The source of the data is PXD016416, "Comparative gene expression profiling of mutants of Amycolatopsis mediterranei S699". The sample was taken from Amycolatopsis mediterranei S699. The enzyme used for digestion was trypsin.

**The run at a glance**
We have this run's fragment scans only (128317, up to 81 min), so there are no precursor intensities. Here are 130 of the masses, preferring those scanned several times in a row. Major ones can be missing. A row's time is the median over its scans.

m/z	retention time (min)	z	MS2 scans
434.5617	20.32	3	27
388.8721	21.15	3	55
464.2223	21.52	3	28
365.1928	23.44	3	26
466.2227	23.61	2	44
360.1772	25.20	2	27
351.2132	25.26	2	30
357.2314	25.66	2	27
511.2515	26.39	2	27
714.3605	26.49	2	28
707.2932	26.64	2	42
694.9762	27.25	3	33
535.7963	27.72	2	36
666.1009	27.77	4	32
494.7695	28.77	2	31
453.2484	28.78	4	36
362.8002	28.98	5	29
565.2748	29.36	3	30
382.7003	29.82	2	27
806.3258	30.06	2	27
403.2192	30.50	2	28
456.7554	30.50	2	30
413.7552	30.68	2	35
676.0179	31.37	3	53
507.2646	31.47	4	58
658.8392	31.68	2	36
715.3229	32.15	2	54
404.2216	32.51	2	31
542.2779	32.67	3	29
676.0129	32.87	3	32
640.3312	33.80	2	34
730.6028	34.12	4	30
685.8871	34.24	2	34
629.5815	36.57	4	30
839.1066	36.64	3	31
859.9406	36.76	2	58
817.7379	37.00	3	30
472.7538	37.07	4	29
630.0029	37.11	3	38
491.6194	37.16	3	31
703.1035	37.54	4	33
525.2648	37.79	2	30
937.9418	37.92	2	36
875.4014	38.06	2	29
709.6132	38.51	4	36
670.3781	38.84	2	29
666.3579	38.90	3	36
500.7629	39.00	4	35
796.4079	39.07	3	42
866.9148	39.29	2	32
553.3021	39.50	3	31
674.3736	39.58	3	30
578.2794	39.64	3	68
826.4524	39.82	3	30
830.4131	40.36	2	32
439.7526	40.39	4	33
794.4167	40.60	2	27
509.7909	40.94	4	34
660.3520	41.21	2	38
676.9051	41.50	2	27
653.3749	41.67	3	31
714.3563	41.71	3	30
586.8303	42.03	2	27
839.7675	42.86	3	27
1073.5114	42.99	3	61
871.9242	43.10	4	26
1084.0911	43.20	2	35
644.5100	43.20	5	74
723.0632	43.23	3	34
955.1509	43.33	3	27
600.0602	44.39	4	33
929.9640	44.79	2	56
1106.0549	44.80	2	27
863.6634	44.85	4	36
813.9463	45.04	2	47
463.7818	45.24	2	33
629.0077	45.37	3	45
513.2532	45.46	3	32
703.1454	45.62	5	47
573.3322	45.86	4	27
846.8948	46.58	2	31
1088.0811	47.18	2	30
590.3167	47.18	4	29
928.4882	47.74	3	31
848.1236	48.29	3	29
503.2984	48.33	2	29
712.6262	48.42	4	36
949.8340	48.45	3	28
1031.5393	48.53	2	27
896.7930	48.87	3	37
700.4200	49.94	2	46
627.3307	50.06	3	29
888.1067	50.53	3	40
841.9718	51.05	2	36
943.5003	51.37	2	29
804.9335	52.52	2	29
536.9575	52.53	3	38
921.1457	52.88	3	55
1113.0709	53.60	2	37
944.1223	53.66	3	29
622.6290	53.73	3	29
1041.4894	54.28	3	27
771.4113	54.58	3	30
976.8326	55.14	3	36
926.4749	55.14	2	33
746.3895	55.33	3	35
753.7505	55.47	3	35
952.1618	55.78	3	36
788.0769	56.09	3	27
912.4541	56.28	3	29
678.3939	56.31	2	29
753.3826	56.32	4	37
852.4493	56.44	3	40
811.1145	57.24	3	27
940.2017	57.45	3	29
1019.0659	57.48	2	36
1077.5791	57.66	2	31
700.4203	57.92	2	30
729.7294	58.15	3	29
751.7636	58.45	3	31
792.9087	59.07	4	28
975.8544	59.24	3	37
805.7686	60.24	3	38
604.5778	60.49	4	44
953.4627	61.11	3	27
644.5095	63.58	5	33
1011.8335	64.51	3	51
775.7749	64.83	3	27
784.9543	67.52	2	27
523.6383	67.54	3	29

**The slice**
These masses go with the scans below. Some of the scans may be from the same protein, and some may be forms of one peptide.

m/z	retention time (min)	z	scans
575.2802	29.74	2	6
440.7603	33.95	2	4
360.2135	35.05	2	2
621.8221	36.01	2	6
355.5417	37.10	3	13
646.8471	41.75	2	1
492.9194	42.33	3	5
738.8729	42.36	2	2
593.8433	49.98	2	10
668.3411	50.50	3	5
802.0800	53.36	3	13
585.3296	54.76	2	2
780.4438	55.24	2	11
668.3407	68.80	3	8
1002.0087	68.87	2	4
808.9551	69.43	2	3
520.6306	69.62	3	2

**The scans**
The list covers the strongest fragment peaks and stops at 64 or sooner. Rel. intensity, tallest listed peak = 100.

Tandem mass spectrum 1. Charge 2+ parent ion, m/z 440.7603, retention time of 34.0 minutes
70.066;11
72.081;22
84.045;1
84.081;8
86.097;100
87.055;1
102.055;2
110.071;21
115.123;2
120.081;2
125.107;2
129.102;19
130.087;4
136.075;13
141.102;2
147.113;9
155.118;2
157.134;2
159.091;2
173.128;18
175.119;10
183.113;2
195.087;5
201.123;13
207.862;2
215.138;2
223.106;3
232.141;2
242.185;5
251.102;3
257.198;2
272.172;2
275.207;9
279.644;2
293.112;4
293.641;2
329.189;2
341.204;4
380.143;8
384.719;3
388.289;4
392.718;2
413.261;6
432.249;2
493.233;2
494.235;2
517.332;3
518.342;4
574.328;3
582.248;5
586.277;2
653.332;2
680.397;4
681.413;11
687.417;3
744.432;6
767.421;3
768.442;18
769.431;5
Matches:
1. LSYEIKK, 99%
From: Small ribosomal subunit protein bS6 (rpsF, A0A9R0UG69)
Marked peaks:
E-18 immonium 84.045
K-17 immonium 84.081
L/I immonium 86.097
E immonium 102.055
y1-18 129.102
y1-17 130.087
Y immonium 136.075
y1 147.113
a2 173.128
b2-18 183.113
b2 201.123
SY-28 internal 223.106
IK internal 242.185
SY internal 251.102
y2-18 257.198
y2 275.207
YE internal 293.112
SYE internal 380.143
y3 388.289
p-17^2 432.249
b4 493.233
y4 517.332
y5 680.397
y6 767.421

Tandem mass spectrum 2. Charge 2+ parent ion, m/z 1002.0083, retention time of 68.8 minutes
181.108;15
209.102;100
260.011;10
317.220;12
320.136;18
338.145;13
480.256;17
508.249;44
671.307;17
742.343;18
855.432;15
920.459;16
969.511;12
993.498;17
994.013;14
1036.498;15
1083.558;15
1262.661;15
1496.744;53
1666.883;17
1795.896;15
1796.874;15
Matches:
1. HAEGIYALLDLNSSSDAVK, 90%
From: Small ribosomal subunit protein bS6 (rpsF, A0A9R0UG69)
Marked peaks:
a2 181.108
b2 209.102
y3 317.220
b3-18 320.136
b3 338.145
a5 480.256
b5 508.249
b6 671.307
b7 742.343
b8 855.432
y9 920.459
p-17^2 993.498
b10 1083.558

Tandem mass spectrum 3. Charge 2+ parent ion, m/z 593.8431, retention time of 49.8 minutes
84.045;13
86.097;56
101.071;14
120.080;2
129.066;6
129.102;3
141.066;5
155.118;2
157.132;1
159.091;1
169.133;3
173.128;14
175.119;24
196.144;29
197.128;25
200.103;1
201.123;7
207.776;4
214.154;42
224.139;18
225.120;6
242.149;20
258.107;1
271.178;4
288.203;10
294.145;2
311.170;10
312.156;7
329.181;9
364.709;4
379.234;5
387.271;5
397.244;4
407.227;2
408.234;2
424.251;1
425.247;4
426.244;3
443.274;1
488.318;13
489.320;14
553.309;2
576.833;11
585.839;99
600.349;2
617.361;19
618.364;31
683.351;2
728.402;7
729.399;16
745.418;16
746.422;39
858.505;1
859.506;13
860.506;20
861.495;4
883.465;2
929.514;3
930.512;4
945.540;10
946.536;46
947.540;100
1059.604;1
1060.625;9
Matches:
1. QLSLQETVLR, 99%
From: Small ribosomal subunit protein bS6 (rpsF, A0A9R0UG69)
Marked peaks:
E-18 immonium 84.045
L/I immonium 86.097
a1 101.071
y1 175.119
a2 214.154
b2-18 224.139
b2-17 225.120
b2 242.149
y2-17 271.178
y2 288.203
b3-18 311.170
b3-17 312.156
b3 329.181
y3 387.271
b4-18 424.251
y4 488.318
y5 617.361
y6 745.418
y7 858.505
y8 945.540

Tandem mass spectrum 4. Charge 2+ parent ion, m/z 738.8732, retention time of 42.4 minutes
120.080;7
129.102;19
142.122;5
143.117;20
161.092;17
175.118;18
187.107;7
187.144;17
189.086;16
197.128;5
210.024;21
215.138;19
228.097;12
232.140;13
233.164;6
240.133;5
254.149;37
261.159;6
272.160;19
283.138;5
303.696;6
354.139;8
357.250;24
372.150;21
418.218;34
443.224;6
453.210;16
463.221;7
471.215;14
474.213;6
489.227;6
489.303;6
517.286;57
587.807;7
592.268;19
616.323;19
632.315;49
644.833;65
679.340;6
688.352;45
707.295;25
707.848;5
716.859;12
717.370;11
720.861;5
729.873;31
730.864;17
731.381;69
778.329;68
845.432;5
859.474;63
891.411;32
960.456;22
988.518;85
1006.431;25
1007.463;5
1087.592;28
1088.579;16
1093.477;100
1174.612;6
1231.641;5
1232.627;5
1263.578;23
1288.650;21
Matches:
1. TSGGSVEKVDVWGR, 99%
From: Small ribosomal subunit protein bS6 (rpsF, A0A9R0UG69)
Marked peaks:
a2 161.092
y1 175.118
SV internal 187.107
b2 189.086
b3-18 228.097
y2 232.140
b5-18 372.150
y3 418.218
b6-18 471.215
b6 489.227
y4 517.286
y10^2 587.807
y11^2 616.323
y5 632.315
y12^2 644.833
y13-18^2 679.340
y13^2 688.352
p-18^2 729.873
y6 731.381
b9 845.432
y7 859.474
b10 960.456
y8 988.518
y9 1087.592
y10 1174.612
y11 1231.641
y12 1288.650

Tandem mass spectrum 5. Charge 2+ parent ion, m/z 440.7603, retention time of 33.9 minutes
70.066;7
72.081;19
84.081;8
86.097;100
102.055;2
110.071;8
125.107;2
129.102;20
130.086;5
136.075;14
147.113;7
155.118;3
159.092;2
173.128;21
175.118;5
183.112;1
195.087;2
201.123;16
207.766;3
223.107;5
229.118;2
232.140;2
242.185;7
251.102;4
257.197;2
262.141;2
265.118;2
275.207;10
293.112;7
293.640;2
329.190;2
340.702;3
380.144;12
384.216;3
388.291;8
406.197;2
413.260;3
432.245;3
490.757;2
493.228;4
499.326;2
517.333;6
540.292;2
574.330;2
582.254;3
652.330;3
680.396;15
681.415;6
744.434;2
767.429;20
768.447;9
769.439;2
The same precursor as scan 1 and at about the same time. Recurring here: scan 1's b2, b4, y1, y2, y3, y4, y5 and y6.
Matches:
1. LSYEIKK, 99%
From: Small ribosomal subunit protein bS6 (rpsF, A0A9R0UG69)
Marked peaks:
K-17 immonium 84.081
L/I immonium 86.097
E immonium 102.055
y1-18 129.102
y1-17 130.086
Y immonium 136.075
y1 147.113
a2 173.128
b2-18 183.112
b2 201.123
SY-28 internal 223.107
IK internal 242.185
SY internal 251.102
y2-18 257.197
YE-28 internal 265.118
y2 275.207
YE internal 293.112
y5^2 340.702
SYE internal 380.144
y6^2 384.216
y3 388.291
YEI internal 406.197
p-17^2 432.245
b4 493.228
y4-18 499.326
y4 517.333
y5 680.396
y6 767.429

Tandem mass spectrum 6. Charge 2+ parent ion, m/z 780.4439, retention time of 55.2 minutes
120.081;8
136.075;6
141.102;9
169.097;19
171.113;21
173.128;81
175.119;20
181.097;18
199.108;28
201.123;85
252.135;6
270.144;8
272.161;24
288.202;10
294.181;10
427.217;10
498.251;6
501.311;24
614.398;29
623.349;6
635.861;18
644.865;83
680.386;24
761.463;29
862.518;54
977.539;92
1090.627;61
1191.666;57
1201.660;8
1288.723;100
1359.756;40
Matches:
1. TVAPTLDTFLNVIR, 99%
From: Small ribosomal subunit protein bS6 (rpsF, A0A9R0UG69)
Marked peaks:
F immonium 120.081
AP-28 internal 141.102
AP internal 169.097
VA internal 171.113
a2 173.128
y1 175.119
PT-18 internal 181.097
PT internal 199.108
b2 201.123
APT-18 internal 252.135
APT internal 270.144
b3 272.161
y2 288.202
PTLD internal 427.217
y4 501.311
y5 614.398
y11-18^2 635.861
y11^2 644.865
y12^2 680.386
y6 761.463
y7 862.518
y8 977.539
y9 1090.627
y10 1191.666
y11 1288.723
y12 1359.756

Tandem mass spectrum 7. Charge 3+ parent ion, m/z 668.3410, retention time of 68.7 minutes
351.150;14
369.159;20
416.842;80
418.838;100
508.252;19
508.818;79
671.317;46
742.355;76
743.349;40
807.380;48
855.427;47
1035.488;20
The same neutral mass as scan 2, in a different charge state and at about the same time. Shared peaks include that scan's b5, b6, b7 and b8.
Matches:
1. HAEGIYALLDLNSSSDAVK, 90%
From: Small ribosomal subunit protein bS6 (rpsF, A0A9R0UG69)
Marked peaks:
b5 508.252
b6 671.317
b7 742.355
y8 807.380
b8 855.427
y10 1035.488

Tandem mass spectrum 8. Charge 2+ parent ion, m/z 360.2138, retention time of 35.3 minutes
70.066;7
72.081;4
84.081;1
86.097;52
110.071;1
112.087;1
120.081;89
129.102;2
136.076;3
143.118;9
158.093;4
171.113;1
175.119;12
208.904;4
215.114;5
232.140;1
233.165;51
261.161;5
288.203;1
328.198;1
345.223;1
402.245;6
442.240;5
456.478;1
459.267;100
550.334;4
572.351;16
Matches:
1. FLGGIGR, 99%
From: 1D-myo-inositol 2-acetamido-2-deoxy-alpha-D-glucopyranoside deacetylase (mshB, A0A9R0P5J2)
Marked peaks:
L/I immonium 86.097
R-17 immonium 112.087
F immonium 120.081
LG-28 internal 143.118
y1-17 158.093
LG internal 171.113
y1 175.119
y2-17 215.114
y2 232.140
a2 233.165
b2 261.161
y3-17 328.198
y3 345.223
y4 402.245
y5-17 442.240
y5 459.267
y6 572.351

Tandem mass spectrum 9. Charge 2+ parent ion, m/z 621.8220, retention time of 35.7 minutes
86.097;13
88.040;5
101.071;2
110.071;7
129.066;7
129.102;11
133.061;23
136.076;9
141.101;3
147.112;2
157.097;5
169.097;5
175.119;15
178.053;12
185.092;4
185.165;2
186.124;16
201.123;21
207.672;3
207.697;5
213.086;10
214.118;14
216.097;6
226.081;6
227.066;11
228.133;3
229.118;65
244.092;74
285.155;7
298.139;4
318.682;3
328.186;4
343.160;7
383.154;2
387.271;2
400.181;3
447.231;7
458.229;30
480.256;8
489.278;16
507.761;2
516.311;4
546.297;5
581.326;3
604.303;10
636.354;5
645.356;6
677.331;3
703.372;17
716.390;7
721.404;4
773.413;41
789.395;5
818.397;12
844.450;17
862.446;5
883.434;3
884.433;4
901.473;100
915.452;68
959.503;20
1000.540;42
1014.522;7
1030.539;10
Matches:
1. VEVPDVDGSVAR, 99%
From: Glyoxalase/bleomycin resistance protein/dioxygenase (RAM_00550, A0A9R0NQ78)
Marked peaks:
D immonium 88.040
y1 175.119
a2 201.123
b2 229.118
b3 328.186
y9^2 458.229
y5 489.278
y10^2 507.761
y6 604.303
y7 703.372
y8 818.397
y9 915.452
y10 1014.522
Probably mixed in: DQVGAGAEELVR, 2+, precursor 622.32. Ions: b2 244.092, b3 343.160, y3 387.271, b4 400.181, y4 516.311, y5 645.356, y6 716.390, y7 773.413, y8 844.450, y9 901.473, y10 1000.540

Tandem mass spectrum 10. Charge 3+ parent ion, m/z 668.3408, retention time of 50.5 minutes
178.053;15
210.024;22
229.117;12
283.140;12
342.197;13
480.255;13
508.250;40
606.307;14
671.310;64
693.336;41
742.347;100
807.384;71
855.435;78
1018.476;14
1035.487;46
The same precursor as scan 7, but 18 min earlier. The peaks in common include scan 7's b5, b6, b7, b8, y8 and y10.
Matches:
1. HAEGIYALLDLNSSSDAVK, 90%
From: Small ribosomal subunit protein bS6 (rpsF, A0A9R0UG69)
Marked peaks:
LD internal 229.117
a5 480.255
b5 508.250
y6 606.307
b6 671.310
y7 693.336
b7 742.347
y8 807.384
b8 855.435
y10-17 1018.476
y10 1035.487

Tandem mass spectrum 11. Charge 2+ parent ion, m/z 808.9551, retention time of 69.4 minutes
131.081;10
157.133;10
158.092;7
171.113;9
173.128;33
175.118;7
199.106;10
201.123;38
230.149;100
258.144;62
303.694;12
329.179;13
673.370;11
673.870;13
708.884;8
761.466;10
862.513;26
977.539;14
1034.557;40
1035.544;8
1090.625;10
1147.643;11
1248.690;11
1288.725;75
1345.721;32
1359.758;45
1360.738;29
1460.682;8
Matches:
1. (cam)-TVAPTLDTFLNVIR, 45%
2. TVAPTLD(cam)TFLNVIR, 20%
The peaks do not settle the modification site.
From: Small ribosomal subunit protein bS6 (rpsF, A0A9R0UG69), if the peptide is right
Marked peaks, assuming the first:
a1 131.081
y1-17 158.092
VA internal 171.113
y1 175.118
PT internal 199.106
a2 230.149
b2 258.144
b3 329.179
y6 761.466
y7 862.513
y8 977.539
y9 1090.625
y11 1288.725
y12 1359.758

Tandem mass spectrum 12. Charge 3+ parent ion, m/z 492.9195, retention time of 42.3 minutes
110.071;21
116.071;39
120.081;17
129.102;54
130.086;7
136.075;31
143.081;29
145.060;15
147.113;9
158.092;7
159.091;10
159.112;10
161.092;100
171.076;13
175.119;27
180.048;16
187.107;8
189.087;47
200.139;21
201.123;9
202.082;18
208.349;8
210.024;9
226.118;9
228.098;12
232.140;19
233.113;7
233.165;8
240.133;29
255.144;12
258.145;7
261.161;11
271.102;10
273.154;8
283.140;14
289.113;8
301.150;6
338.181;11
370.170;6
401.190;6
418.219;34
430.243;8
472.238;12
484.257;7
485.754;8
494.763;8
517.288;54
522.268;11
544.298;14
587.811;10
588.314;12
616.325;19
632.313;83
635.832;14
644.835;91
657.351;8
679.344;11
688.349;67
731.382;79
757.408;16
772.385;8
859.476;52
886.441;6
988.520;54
Same neutral mass as scan 4, at another charge and at about the same time. The peaks in common include that scan's y5, y6, y7, y8, y10^2, y11^2, y12^2 and y13^2.
Matches:
1. TSGGSVEKVDVWGR, 99%
From: Small ribosomal subunit protein bS6 (rpsF, A0A9R0UG69)
Marked peaks:
SG internal 145.060
y1-17 158.092
W immonium 159.091
SV-28 internal 159.112
a2 161.092
b2-18 171.076
y1 175.119
SV internal 187.107
b2 189.087
SGG internal 202.082
b3-18 228.098
y2 232.140
EK-18 internal 240.133
EK internal 258.145
SGGS internal 289.113
GGSV internal 301.150
y3-17 401.190
y3 418.219
y7^2 430.243
EKVD internal 472.238
y8-18^2 485.754
y8^2 494.763
y4 517.288
y9^2 544.298
y10^2 587.811
y10^2 isotope 588.314
y11^2 616.325
y5 632.313
y12-18^2 635.832
y12^2 644.835
y13-18^2 679.344
y13^2 688.349
y6 731.382
y7 859.476
y8 988.520

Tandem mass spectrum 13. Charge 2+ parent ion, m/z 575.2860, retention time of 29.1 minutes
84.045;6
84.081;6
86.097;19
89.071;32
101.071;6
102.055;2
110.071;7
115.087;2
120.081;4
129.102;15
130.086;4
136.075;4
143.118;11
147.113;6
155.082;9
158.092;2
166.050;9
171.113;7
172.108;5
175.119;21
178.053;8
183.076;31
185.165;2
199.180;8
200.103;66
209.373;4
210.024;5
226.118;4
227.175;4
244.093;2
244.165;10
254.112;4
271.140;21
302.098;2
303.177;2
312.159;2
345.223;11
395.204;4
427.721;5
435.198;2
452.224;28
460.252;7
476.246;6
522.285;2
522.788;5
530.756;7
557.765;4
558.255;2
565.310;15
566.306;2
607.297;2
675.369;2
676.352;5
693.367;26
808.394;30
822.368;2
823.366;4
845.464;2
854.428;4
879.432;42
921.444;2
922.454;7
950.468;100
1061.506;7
Matches:
1. AQAADQLGGYR, 99%
From: 1D-myo-inositol 2-acetamido-2-deoxy-alpha-D-glucopyranoside deacetylase (mshB, A0A9R0P5J2)
Marked peaks:
Q-17 immonium 84.045
L/I immonium 86.097
Q immonium 101.071
Y immonium 136.075
LG-28 internal 143.118
y1-17 158.092
LG internal 171.113
a2 172.108
y1 175.119
b2-17 183.076
b2 200.103
DQ internal 244.093
b3-17 254.112
b3 271.140
y3 395.204
y4-17 435.198
y4 452.224
y10-18^2 530.756
y5 565.310
y6 693.367
y7 808.394
y8 879.432
y9 950.468
y10-17 1061.506

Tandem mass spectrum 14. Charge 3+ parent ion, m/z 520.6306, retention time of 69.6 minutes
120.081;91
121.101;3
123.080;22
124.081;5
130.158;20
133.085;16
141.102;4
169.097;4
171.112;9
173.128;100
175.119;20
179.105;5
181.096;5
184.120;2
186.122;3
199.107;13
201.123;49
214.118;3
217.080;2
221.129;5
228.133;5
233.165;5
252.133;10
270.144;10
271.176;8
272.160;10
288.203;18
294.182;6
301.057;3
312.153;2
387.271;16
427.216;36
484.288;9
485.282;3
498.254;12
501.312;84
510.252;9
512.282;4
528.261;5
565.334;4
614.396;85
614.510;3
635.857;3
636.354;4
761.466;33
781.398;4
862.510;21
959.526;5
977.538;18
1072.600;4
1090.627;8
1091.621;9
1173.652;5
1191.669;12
Same neutral mass as scan 6, at another charge, but 14 min later. Recurring here: scan 6's y2, y4, y5, y6, y7, y8, y9 and y10.
Matches:
1. TVAPTLDTFLNVIR, 99%
From: Small ribosomal subunit protein bS6 (rpsF, A0A9R0UG69)
Marked peaks:
F immonium 120.081
AP-28 internal 141.102
AP internal 169.097
VA internal 171.112
a2 173.128
y1 175.119
PT-18 internal 181.096
NV-28 internal 186.122
PT internal 199.107
b2 201.123
NV internal 214.118
DT internal 217.080
LN internal 228.133
APT-18 internal 252.133
APT internal 270.144
y2-17 271.176
b3 272.160
y2 288.203
y3 387.271
PTLD internal 427.216
y4-17 484.288
y4 501.312
PTLDT internal 528.261
b6-18 565.334
y5 614.396
y11-18^2 635.857
y11-17^2 636.354
y6 761.466
y7 862.510
y8-18 959.526
y8 977.538
y9 1090.627
y9 isotope 1091.621
y10-18 1173.652
y10 1191.669

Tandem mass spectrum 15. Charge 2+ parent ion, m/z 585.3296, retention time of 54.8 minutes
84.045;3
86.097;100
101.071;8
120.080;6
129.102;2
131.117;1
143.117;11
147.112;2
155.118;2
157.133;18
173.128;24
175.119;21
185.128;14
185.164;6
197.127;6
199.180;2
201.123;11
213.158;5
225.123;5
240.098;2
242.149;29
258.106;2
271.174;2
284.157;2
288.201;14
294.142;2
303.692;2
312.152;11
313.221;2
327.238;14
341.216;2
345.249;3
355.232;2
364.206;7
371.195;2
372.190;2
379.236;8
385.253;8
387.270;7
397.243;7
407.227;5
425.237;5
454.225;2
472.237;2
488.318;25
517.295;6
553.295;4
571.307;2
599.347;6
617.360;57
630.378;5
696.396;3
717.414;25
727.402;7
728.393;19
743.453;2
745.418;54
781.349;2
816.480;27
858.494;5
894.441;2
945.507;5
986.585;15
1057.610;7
Against scan 3, this peptide measures about 17.03 Da lighter. Recurring here: scan 3's y1, y2, y3, y4, y5, y6 and y7. Shifted by that mass: scan 3's b2 to 225.123, b3 to 312.152.
Matches:
1. (pyro)-QLSLQETVLR, 99%
From: Small ribosomal subunit protein bS6 (rpsF, A0A9R0UG69)
Marked peaks:
a1 84.045
L/I immonium 86.097
Q immonium 101.071
LS-28 internal 173.128
y1 175.119
VL-28 internal 185.164
a2 197.127
LS internal 201.123
VL internal 213.158
b2 225.123
QE-18 internal 240.098
QE internal 258.106
y2-17 271.174
a3 284.157
y2 288.201
b3-18 294.142
b3 312.152
y6-18^2 364.206
y3 387.270
a4 397.243
b4-18 407.227
b4 425.237
LQET internal 472.237
y4 488.318
b5 553.295
y5-18 599.347
y5 617.360
y6-18 727.402
y6-17 728.393
y6 745.418
y7 858.494
Probably mixed in: LAGIVSIGDVVK, 2+, precursor 585.86. Ions: y1 147.112, b2 185.128, b3 242.149, y3 345.249, b4 355.232, y5 517.295, y6 630.378, y7 717.414, y8 816.480, y10 986.585

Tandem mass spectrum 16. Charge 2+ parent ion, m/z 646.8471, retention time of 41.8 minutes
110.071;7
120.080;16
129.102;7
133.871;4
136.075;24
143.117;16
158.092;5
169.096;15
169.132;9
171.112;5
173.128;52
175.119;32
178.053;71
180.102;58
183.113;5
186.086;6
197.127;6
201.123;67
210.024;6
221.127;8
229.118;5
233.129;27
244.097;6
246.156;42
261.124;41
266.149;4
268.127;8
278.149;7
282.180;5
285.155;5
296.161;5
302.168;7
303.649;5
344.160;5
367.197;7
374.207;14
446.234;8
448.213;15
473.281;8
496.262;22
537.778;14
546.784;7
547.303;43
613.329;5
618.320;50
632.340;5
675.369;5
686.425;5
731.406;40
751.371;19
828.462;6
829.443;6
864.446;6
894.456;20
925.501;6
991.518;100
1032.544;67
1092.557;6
Matches:
1. SLTPYLAVSDAR, 99%
From: Glyoxalase/bleomycin resistance protein/dioxygenase (RAM_00550, A0A9R0NQ78)
Marked peaks:
Y immonium 136.075
AV-28 internal 143.117
y1-17 158.092
AV internal 171.112
a2 173.128
y1 175.119
b2-18 183.113
b2 201.123
PY-28 internal 233.129
y2 246.156
PY internal 261.124
b3 302.168
y3-17 344.160
PYL internal 374.207
y4 448.213
y9^2 496.262
y10-18^2 537.778
y10^2 546.784
y6 618.320
b6 675.369
y7 731.406
y8 894.456
y9 991.518
y10 1092.557

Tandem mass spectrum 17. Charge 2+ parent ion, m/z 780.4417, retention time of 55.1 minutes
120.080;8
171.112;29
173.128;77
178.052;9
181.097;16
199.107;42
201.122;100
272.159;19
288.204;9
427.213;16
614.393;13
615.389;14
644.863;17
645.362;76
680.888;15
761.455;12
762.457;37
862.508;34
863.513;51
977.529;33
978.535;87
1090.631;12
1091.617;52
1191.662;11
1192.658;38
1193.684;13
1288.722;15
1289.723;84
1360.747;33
The same neutral mass as scan 14, in a different charge state, but 15 min earlier. Shared peaks include scan 14's b3, y2, y5, y6, y7, y8, y9 and y10.
Matches:
1. TVAPTLDTFLNVIR, 99%
From: Small ribosomal subunit protein bS6 (rpsF, A0A9R0UG69)
Marked peaks:
F immonium 120.080
a2 173.128
b2 201.122
b3 272.159
y2 288.204
PTLD internal 427.213
y5 614.393
y11^2 644.863
y6 761.455
y7 862.508
y8 977.529
y9 1090.631
y10 1191.662
y11 1288.722

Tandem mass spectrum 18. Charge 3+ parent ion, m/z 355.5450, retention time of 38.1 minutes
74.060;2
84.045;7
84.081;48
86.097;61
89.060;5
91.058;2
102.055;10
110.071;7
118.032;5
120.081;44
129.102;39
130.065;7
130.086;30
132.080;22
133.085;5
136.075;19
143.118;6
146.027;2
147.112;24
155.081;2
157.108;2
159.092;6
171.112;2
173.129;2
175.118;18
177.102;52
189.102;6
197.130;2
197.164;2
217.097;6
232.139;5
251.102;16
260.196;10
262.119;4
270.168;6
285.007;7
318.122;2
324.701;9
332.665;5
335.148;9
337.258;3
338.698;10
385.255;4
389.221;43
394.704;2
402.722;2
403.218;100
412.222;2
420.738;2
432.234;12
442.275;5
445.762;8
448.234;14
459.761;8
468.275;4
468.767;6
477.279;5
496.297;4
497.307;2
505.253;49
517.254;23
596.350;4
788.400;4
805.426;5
Matches:
1. RRLSYEIK, 95%
From: Small ribosomal subunit protein bS6 (rpsF, A0A9R0UG69)
Marked peaks:
y1^2 74.060
E-18 immonium 84.045
K-17 immonium 84.081
L/I immonium 86.097
E immonium 102.055
y1-18 129.102
y1-17 130.086
Y immonium 136.075
y1 147.112
b2^2 157.108
y2 260.196
b5^2 338.698
b6-17^2 394.704
b6^2 403.218
y7-18^2 445.762
b7^2 459.761
b4-17 496.297
b6-17 788.400
b6 805.426

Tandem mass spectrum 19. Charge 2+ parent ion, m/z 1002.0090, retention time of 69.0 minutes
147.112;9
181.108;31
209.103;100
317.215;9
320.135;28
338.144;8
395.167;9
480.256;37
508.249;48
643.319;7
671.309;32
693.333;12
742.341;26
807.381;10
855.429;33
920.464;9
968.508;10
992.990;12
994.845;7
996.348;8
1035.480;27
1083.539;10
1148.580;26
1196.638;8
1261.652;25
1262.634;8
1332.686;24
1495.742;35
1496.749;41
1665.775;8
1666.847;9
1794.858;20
The same precursor as scan 2 and at about the same time. The peaks in common include that scan's b3, b5, b6, b7, b8, b10, y3 and y9.
Matches:
1. HAEGIYALLDLNSSSDAVK, 99%
From: Small ribosomal subunit protein bS6 (rpsF, A0A9R0UG69)
Marked peaks:
y1 147.112
a2 181.108
b2 209.103
y3 317.215
b3-18 320.135
b3 338.144
b4 395.167
a5 480.256
b5 508.249
a6 643.319
b6 671.309
y7 693.333
b7 742.341
y8 807.381
b8 855.429
y9 920.464
b9 968.508
p-18^2 992.990
y10 1035.480
b10 1083.539
y11 1148.580
b11 1196.638
y12 1261.652
y13 1332.686
y14 1495.742
y14 isotope 1496.749

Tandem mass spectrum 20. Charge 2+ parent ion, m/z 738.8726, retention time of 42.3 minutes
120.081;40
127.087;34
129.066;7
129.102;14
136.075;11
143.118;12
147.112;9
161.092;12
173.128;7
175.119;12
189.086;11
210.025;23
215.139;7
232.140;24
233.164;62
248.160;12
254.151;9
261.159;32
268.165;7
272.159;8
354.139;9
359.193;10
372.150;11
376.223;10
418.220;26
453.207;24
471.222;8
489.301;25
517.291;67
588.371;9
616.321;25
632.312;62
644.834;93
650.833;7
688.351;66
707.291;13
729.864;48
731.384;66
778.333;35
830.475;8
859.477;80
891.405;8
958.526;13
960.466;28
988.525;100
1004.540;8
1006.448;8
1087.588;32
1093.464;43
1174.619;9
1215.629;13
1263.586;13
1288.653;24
The same precursor as scan 4 and at about the same time. The peaks in common include that scan's y7, y8, y9, y10, y11^2, y12, y12^2 and y13^2.
Matches:
1. TSGGSVEKVDVWGR, 99%
From: Small ribosomal subunit protein bS6 (rpsF, A0A9R0UG69)
Marked peaks:
a2 161.092
y1 175.119
b2 189.086
y2 232.140
b5-18 372.150
y3 418.220
b6-18 471.222
y4 517.291
y11^2 616.321
y5 632.312
y12^2 644.834
y13^2 688.351
p-18^2 729.864
y6 731.384
y7 859.477
b10 960.466
y8 988.525
y9 1087.588
y10 1174.619
y12 1288.653
Probably mixed in: FLEQQNQVLQTK, 2+, precursor 738.40. Ions: y1 147.112, y2 248.160, b2 261.159, y4 489.301, y5 588.371, y7 830.475, y8 958.526, y10 1215.629

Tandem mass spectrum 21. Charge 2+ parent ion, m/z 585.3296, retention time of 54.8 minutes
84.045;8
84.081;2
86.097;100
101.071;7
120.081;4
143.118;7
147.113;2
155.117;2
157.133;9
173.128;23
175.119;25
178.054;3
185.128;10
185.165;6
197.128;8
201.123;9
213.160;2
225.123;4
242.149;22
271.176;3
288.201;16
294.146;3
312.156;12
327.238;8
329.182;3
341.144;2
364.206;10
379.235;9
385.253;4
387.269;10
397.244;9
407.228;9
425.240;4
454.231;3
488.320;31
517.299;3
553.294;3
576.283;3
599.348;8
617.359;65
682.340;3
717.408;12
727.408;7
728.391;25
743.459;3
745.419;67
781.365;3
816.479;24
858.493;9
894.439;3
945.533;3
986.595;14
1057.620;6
Same precursor as scan 15 and at about the same time. Recurring here: scan 15's b5, y1, y2, y3, y4, y5, y6 and y7.
Matches:
1. (pyro)-QLSLQETVLR, 99%
From: Small ribosomal subunit protein bS6 (rpsF, A0A9R0UG69)
Marked peaks:
a1 84.045
L/I immonium 86.097
Q immonium 101.071
LS-28 internal 173.128
y1 175.119
VL-28 internal 185.165
a2 197.128
LS internal 201.123
VL internal 213.160
b2 225.123
y2-17 271.176
y2 288.201
b3-18 294.146
b3 312.156
SLQ internal 329.182
y6-18^2 364.206
y3 387.269
a4 397.244
b4-18 407.228
b4 425.240
y4 488.320
b5 553.294
y5-18 599.348
y5 617.359
b6 682.340
y6-18 727.408
y6-17 728.391
y6 745.419
y7 858.493
y8 945.533
Probably mixed in: LAGIVSIGDVVK, 2+, precursor 585.86. Ions: y1 147.113, b2 185.128, b3 242.149, y5 517.299, y7 717.408, y8 816.479, y11 1057.620

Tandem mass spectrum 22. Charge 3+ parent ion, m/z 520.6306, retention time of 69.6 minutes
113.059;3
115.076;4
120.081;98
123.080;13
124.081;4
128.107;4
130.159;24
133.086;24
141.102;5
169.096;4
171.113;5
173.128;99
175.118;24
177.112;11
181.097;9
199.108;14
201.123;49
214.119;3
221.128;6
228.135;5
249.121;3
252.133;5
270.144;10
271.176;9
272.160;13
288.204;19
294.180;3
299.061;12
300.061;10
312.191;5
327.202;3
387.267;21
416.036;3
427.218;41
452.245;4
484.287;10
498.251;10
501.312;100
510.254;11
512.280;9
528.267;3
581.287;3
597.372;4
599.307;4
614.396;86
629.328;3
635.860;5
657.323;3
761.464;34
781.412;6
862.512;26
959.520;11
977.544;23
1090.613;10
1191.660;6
The same precursor as scan 14 and at about the same time. Recurring here: scan 14's y3, y4, y5, y6, y7, y8, y9 and y10.
Matches:
1. TVAPTLDTFLNVIR, 99%
From: Small ribosomal subunit protein bS6 (rpsF, A0A9R0UG69)
Marked peaks:
F immonium 120.081
AP-28 internal 141.102
AP internal 169.096
VA internal 171.113
a2 173.128
y1 175.118
PT-18 internal 181.097
PT internal 199.108
b2 201.123
NV internal 214.119
TF-28 internal 221.128
LN internal 228.135
TF internal 249.121
APT-18 internal 252.133
APT internal 270.144
y2-17 271.176
b3 272.160
y2 288.204
PTL-18 internal 294.180
PTL internal 312.191
LNV internal 327.202
y3 387.267
PTLD internal 427.218
b5-18 452.245
y4-17 484.287
y4 501.312
PTLDT internal 528.267
y5-17 597.372
y5 614.396
y11-18^2 635.860
y6 761.464
b8-18 781.412
y7 862.512
y8-18 959.520
y8 977.544
y9 1090.613
y10 1191.660

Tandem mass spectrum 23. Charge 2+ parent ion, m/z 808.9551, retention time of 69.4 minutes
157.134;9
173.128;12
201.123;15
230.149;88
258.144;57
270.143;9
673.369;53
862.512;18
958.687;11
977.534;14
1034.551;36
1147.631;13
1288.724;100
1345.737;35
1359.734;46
Matches:
1. TVAPTLD(cam)TFLNVIR, 40%
From: Small ribosomal subunit protein bS6 (rpsF, A0A9R0UG69), if the peptide is right
Marked peaks:
a2 173.128
b2 201.123
APT internal 270.143
y11^2 673.369
y7 862.512
y8 1034.551
y9 1147.631
y11 1345.737

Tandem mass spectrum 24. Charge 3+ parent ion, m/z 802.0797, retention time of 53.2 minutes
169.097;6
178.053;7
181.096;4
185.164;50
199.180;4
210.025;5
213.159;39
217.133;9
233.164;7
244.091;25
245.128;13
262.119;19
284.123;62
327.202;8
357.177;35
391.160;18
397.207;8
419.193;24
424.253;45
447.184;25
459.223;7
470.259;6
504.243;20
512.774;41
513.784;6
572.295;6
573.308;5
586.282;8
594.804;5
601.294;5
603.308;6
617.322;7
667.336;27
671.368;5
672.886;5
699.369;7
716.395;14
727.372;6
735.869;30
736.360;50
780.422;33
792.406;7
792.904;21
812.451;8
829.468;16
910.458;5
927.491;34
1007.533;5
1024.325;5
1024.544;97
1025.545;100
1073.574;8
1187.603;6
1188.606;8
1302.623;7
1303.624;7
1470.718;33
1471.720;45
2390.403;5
Matches: none found

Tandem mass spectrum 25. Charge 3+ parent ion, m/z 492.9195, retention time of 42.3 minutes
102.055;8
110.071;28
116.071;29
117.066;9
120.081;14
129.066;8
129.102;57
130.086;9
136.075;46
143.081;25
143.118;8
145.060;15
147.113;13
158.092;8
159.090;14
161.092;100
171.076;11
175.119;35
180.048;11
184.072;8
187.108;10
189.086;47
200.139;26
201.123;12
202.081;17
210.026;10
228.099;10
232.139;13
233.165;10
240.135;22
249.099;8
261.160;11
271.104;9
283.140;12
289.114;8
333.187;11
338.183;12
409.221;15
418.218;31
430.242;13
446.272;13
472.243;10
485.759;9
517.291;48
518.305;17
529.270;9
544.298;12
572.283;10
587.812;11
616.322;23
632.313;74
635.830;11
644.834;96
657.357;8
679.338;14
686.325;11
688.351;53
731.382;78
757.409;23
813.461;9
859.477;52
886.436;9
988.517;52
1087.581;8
Same precursor as scan 12 and at about the same time. The peaks in common include that scan's y7, y7^2, y8, y9^2, y10^2, y11^2, y12^2 and y13^2.
Matches:
1. TSGGSVEKVDVWGR, 99%
From: Small ribosomal subunit protein bS6 (rpsF, A0A9R0UG69)
Marked peaks:
E immonium 102.055
SG-28 internal 117.066
SG internal 145.060
y1-17 158.092
W immonium 159.090
a2 161.092
b2-18 171.076
y1 175.119
SGG-18 internal 184.072
SV internal 187.108
b2 189.086
SGG internal 202.081
b3-18 228.099
y2 232.139
SGGS internal 289.114
y3 418.218
y7^2 430.242
y8-18^2 485.759
y4 517.291
y9^2 544.298
y10^2 587.812
y11^2 616.322
y5 632.313
y12-18^2 635.830
y12^2 644.834
y13-18^2 679.338
y13^2 688.351
y6 731.382
y7 859.477
y8 988.517
y9 1087.581

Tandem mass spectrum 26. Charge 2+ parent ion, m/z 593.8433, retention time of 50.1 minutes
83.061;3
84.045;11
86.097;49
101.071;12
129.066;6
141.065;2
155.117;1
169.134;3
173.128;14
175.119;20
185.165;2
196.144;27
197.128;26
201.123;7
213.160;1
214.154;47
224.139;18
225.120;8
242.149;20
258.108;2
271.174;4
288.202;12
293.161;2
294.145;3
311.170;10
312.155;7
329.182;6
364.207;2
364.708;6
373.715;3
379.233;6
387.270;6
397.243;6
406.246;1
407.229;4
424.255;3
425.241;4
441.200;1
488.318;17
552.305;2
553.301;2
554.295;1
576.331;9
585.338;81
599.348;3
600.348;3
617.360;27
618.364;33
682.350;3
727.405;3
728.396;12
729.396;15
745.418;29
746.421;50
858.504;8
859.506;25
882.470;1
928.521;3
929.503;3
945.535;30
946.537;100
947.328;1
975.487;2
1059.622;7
Same precursor as scan 3 and at about the same time. Shared peaks include that scan's y1, y2, y3, y4, y5, y6, y7 and y8.
Matches:
1. QLSLQETVLR, 99%
From: Small ribosomal subunit protein bS6 (rpsF, A0A9R0UG69)
Marked peaks:
E-18 immonium 84.045
L/I immonium 86.097
a1 101.071
LS-28 internal 173.128
y1 175.119
VL-28 internal 185.165
LS internal 201.123
VL internal 213.160
a2 214.154
b2-18 224.139
b2-17 225.120
b2 242.149
QE internal 258.108
y2-17 271.174
y2 288.202
b3-18 311.170
b3-17 312.155
b3 329.182
y6-18^2 364.207
y3 387.270
b4-18 424.255
b4-17 425.241
y4 488.318
b5-17 553.301
y5-18 599.348
y5 617.360
y6-18 727.405
y6-17 728.396
y6 745.418
y7 858.504
y8 945.535

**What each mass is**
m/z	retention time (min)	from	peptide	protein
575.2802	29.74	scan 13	AQAADQLGGYR	mshB
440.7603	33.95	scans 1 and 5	LSYEIKK	rpsF
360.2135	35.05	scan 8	FLGGIGR	mshB
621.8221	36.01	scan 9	VEVPDVDGSVAR	Glyoxalase/bleomycin resistance protein/dioxygenase (A0A9R0NQ78)
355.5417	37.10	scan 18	RRLSYEIK	rpsF
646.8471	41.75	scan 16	SLTPYLAVSDAR	Glyoxalase/bleomycin resistance protein/dioxygenase (A0A9R0NQ78)
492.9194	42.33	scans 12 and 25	TSGGSVEKVDVWGR	rpsF
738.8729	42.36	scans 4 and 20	TSGGSVEKVDVWGR	rpsF
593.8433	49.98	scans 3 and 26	QLSLQETVLR	rpsF
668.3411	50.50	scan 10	HAEGIYALLDLNSSSDAVK	rpsF
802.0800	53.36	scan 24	no label	-
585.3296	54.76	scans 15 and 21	(pyro)-QLSLQETVLR	rpsF
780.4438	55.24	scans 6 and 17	TVAPTLDTFLNVIR	rpsF
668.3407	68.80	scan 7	HAEGIYALLDLNSSSDAVK	rpsF
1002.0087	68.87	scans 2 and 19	HAEGIYALLDLNSSSDAVK	rpsF
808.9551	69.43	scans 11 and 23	(cam)-TVAPTLDTFLNVIR (only a guess)	rpsF, if the peptide is right
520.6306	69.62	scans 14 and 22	TVAPTLDTFLNVIR	rpsF

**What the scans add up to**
- Scans 1, 2, 3, 4, 5, 6, 7, 10, 12, 14, 15, 17, 18, 19, 20, 21, 22, 25 and 26: 6 peptides of Small ribosomal subunit protein bS6 (rpsF, A0A9R0UG69). These scans cover residues 12-67 and 72-81 of its 101 residues. Scans 11 and 23 may belong here too.
- Scans 8 and 13: 2 peptides of 1D-myo-inositol 2-acetamido-2-deoxy-alpha-D-glucopyranoside deacetylase (mshB, A0A9R0P5J2). These scans cover residues 62-72 and 90-96 of its 280 residues.
- Scans 9 and 16: 2 peptides of Glyoxalase/bleomycin resistance protein/dioxygenase (RAM_00550, A0A9R0NQ78). These scans cover residues 53-64 and 125-136 of its 294 residues.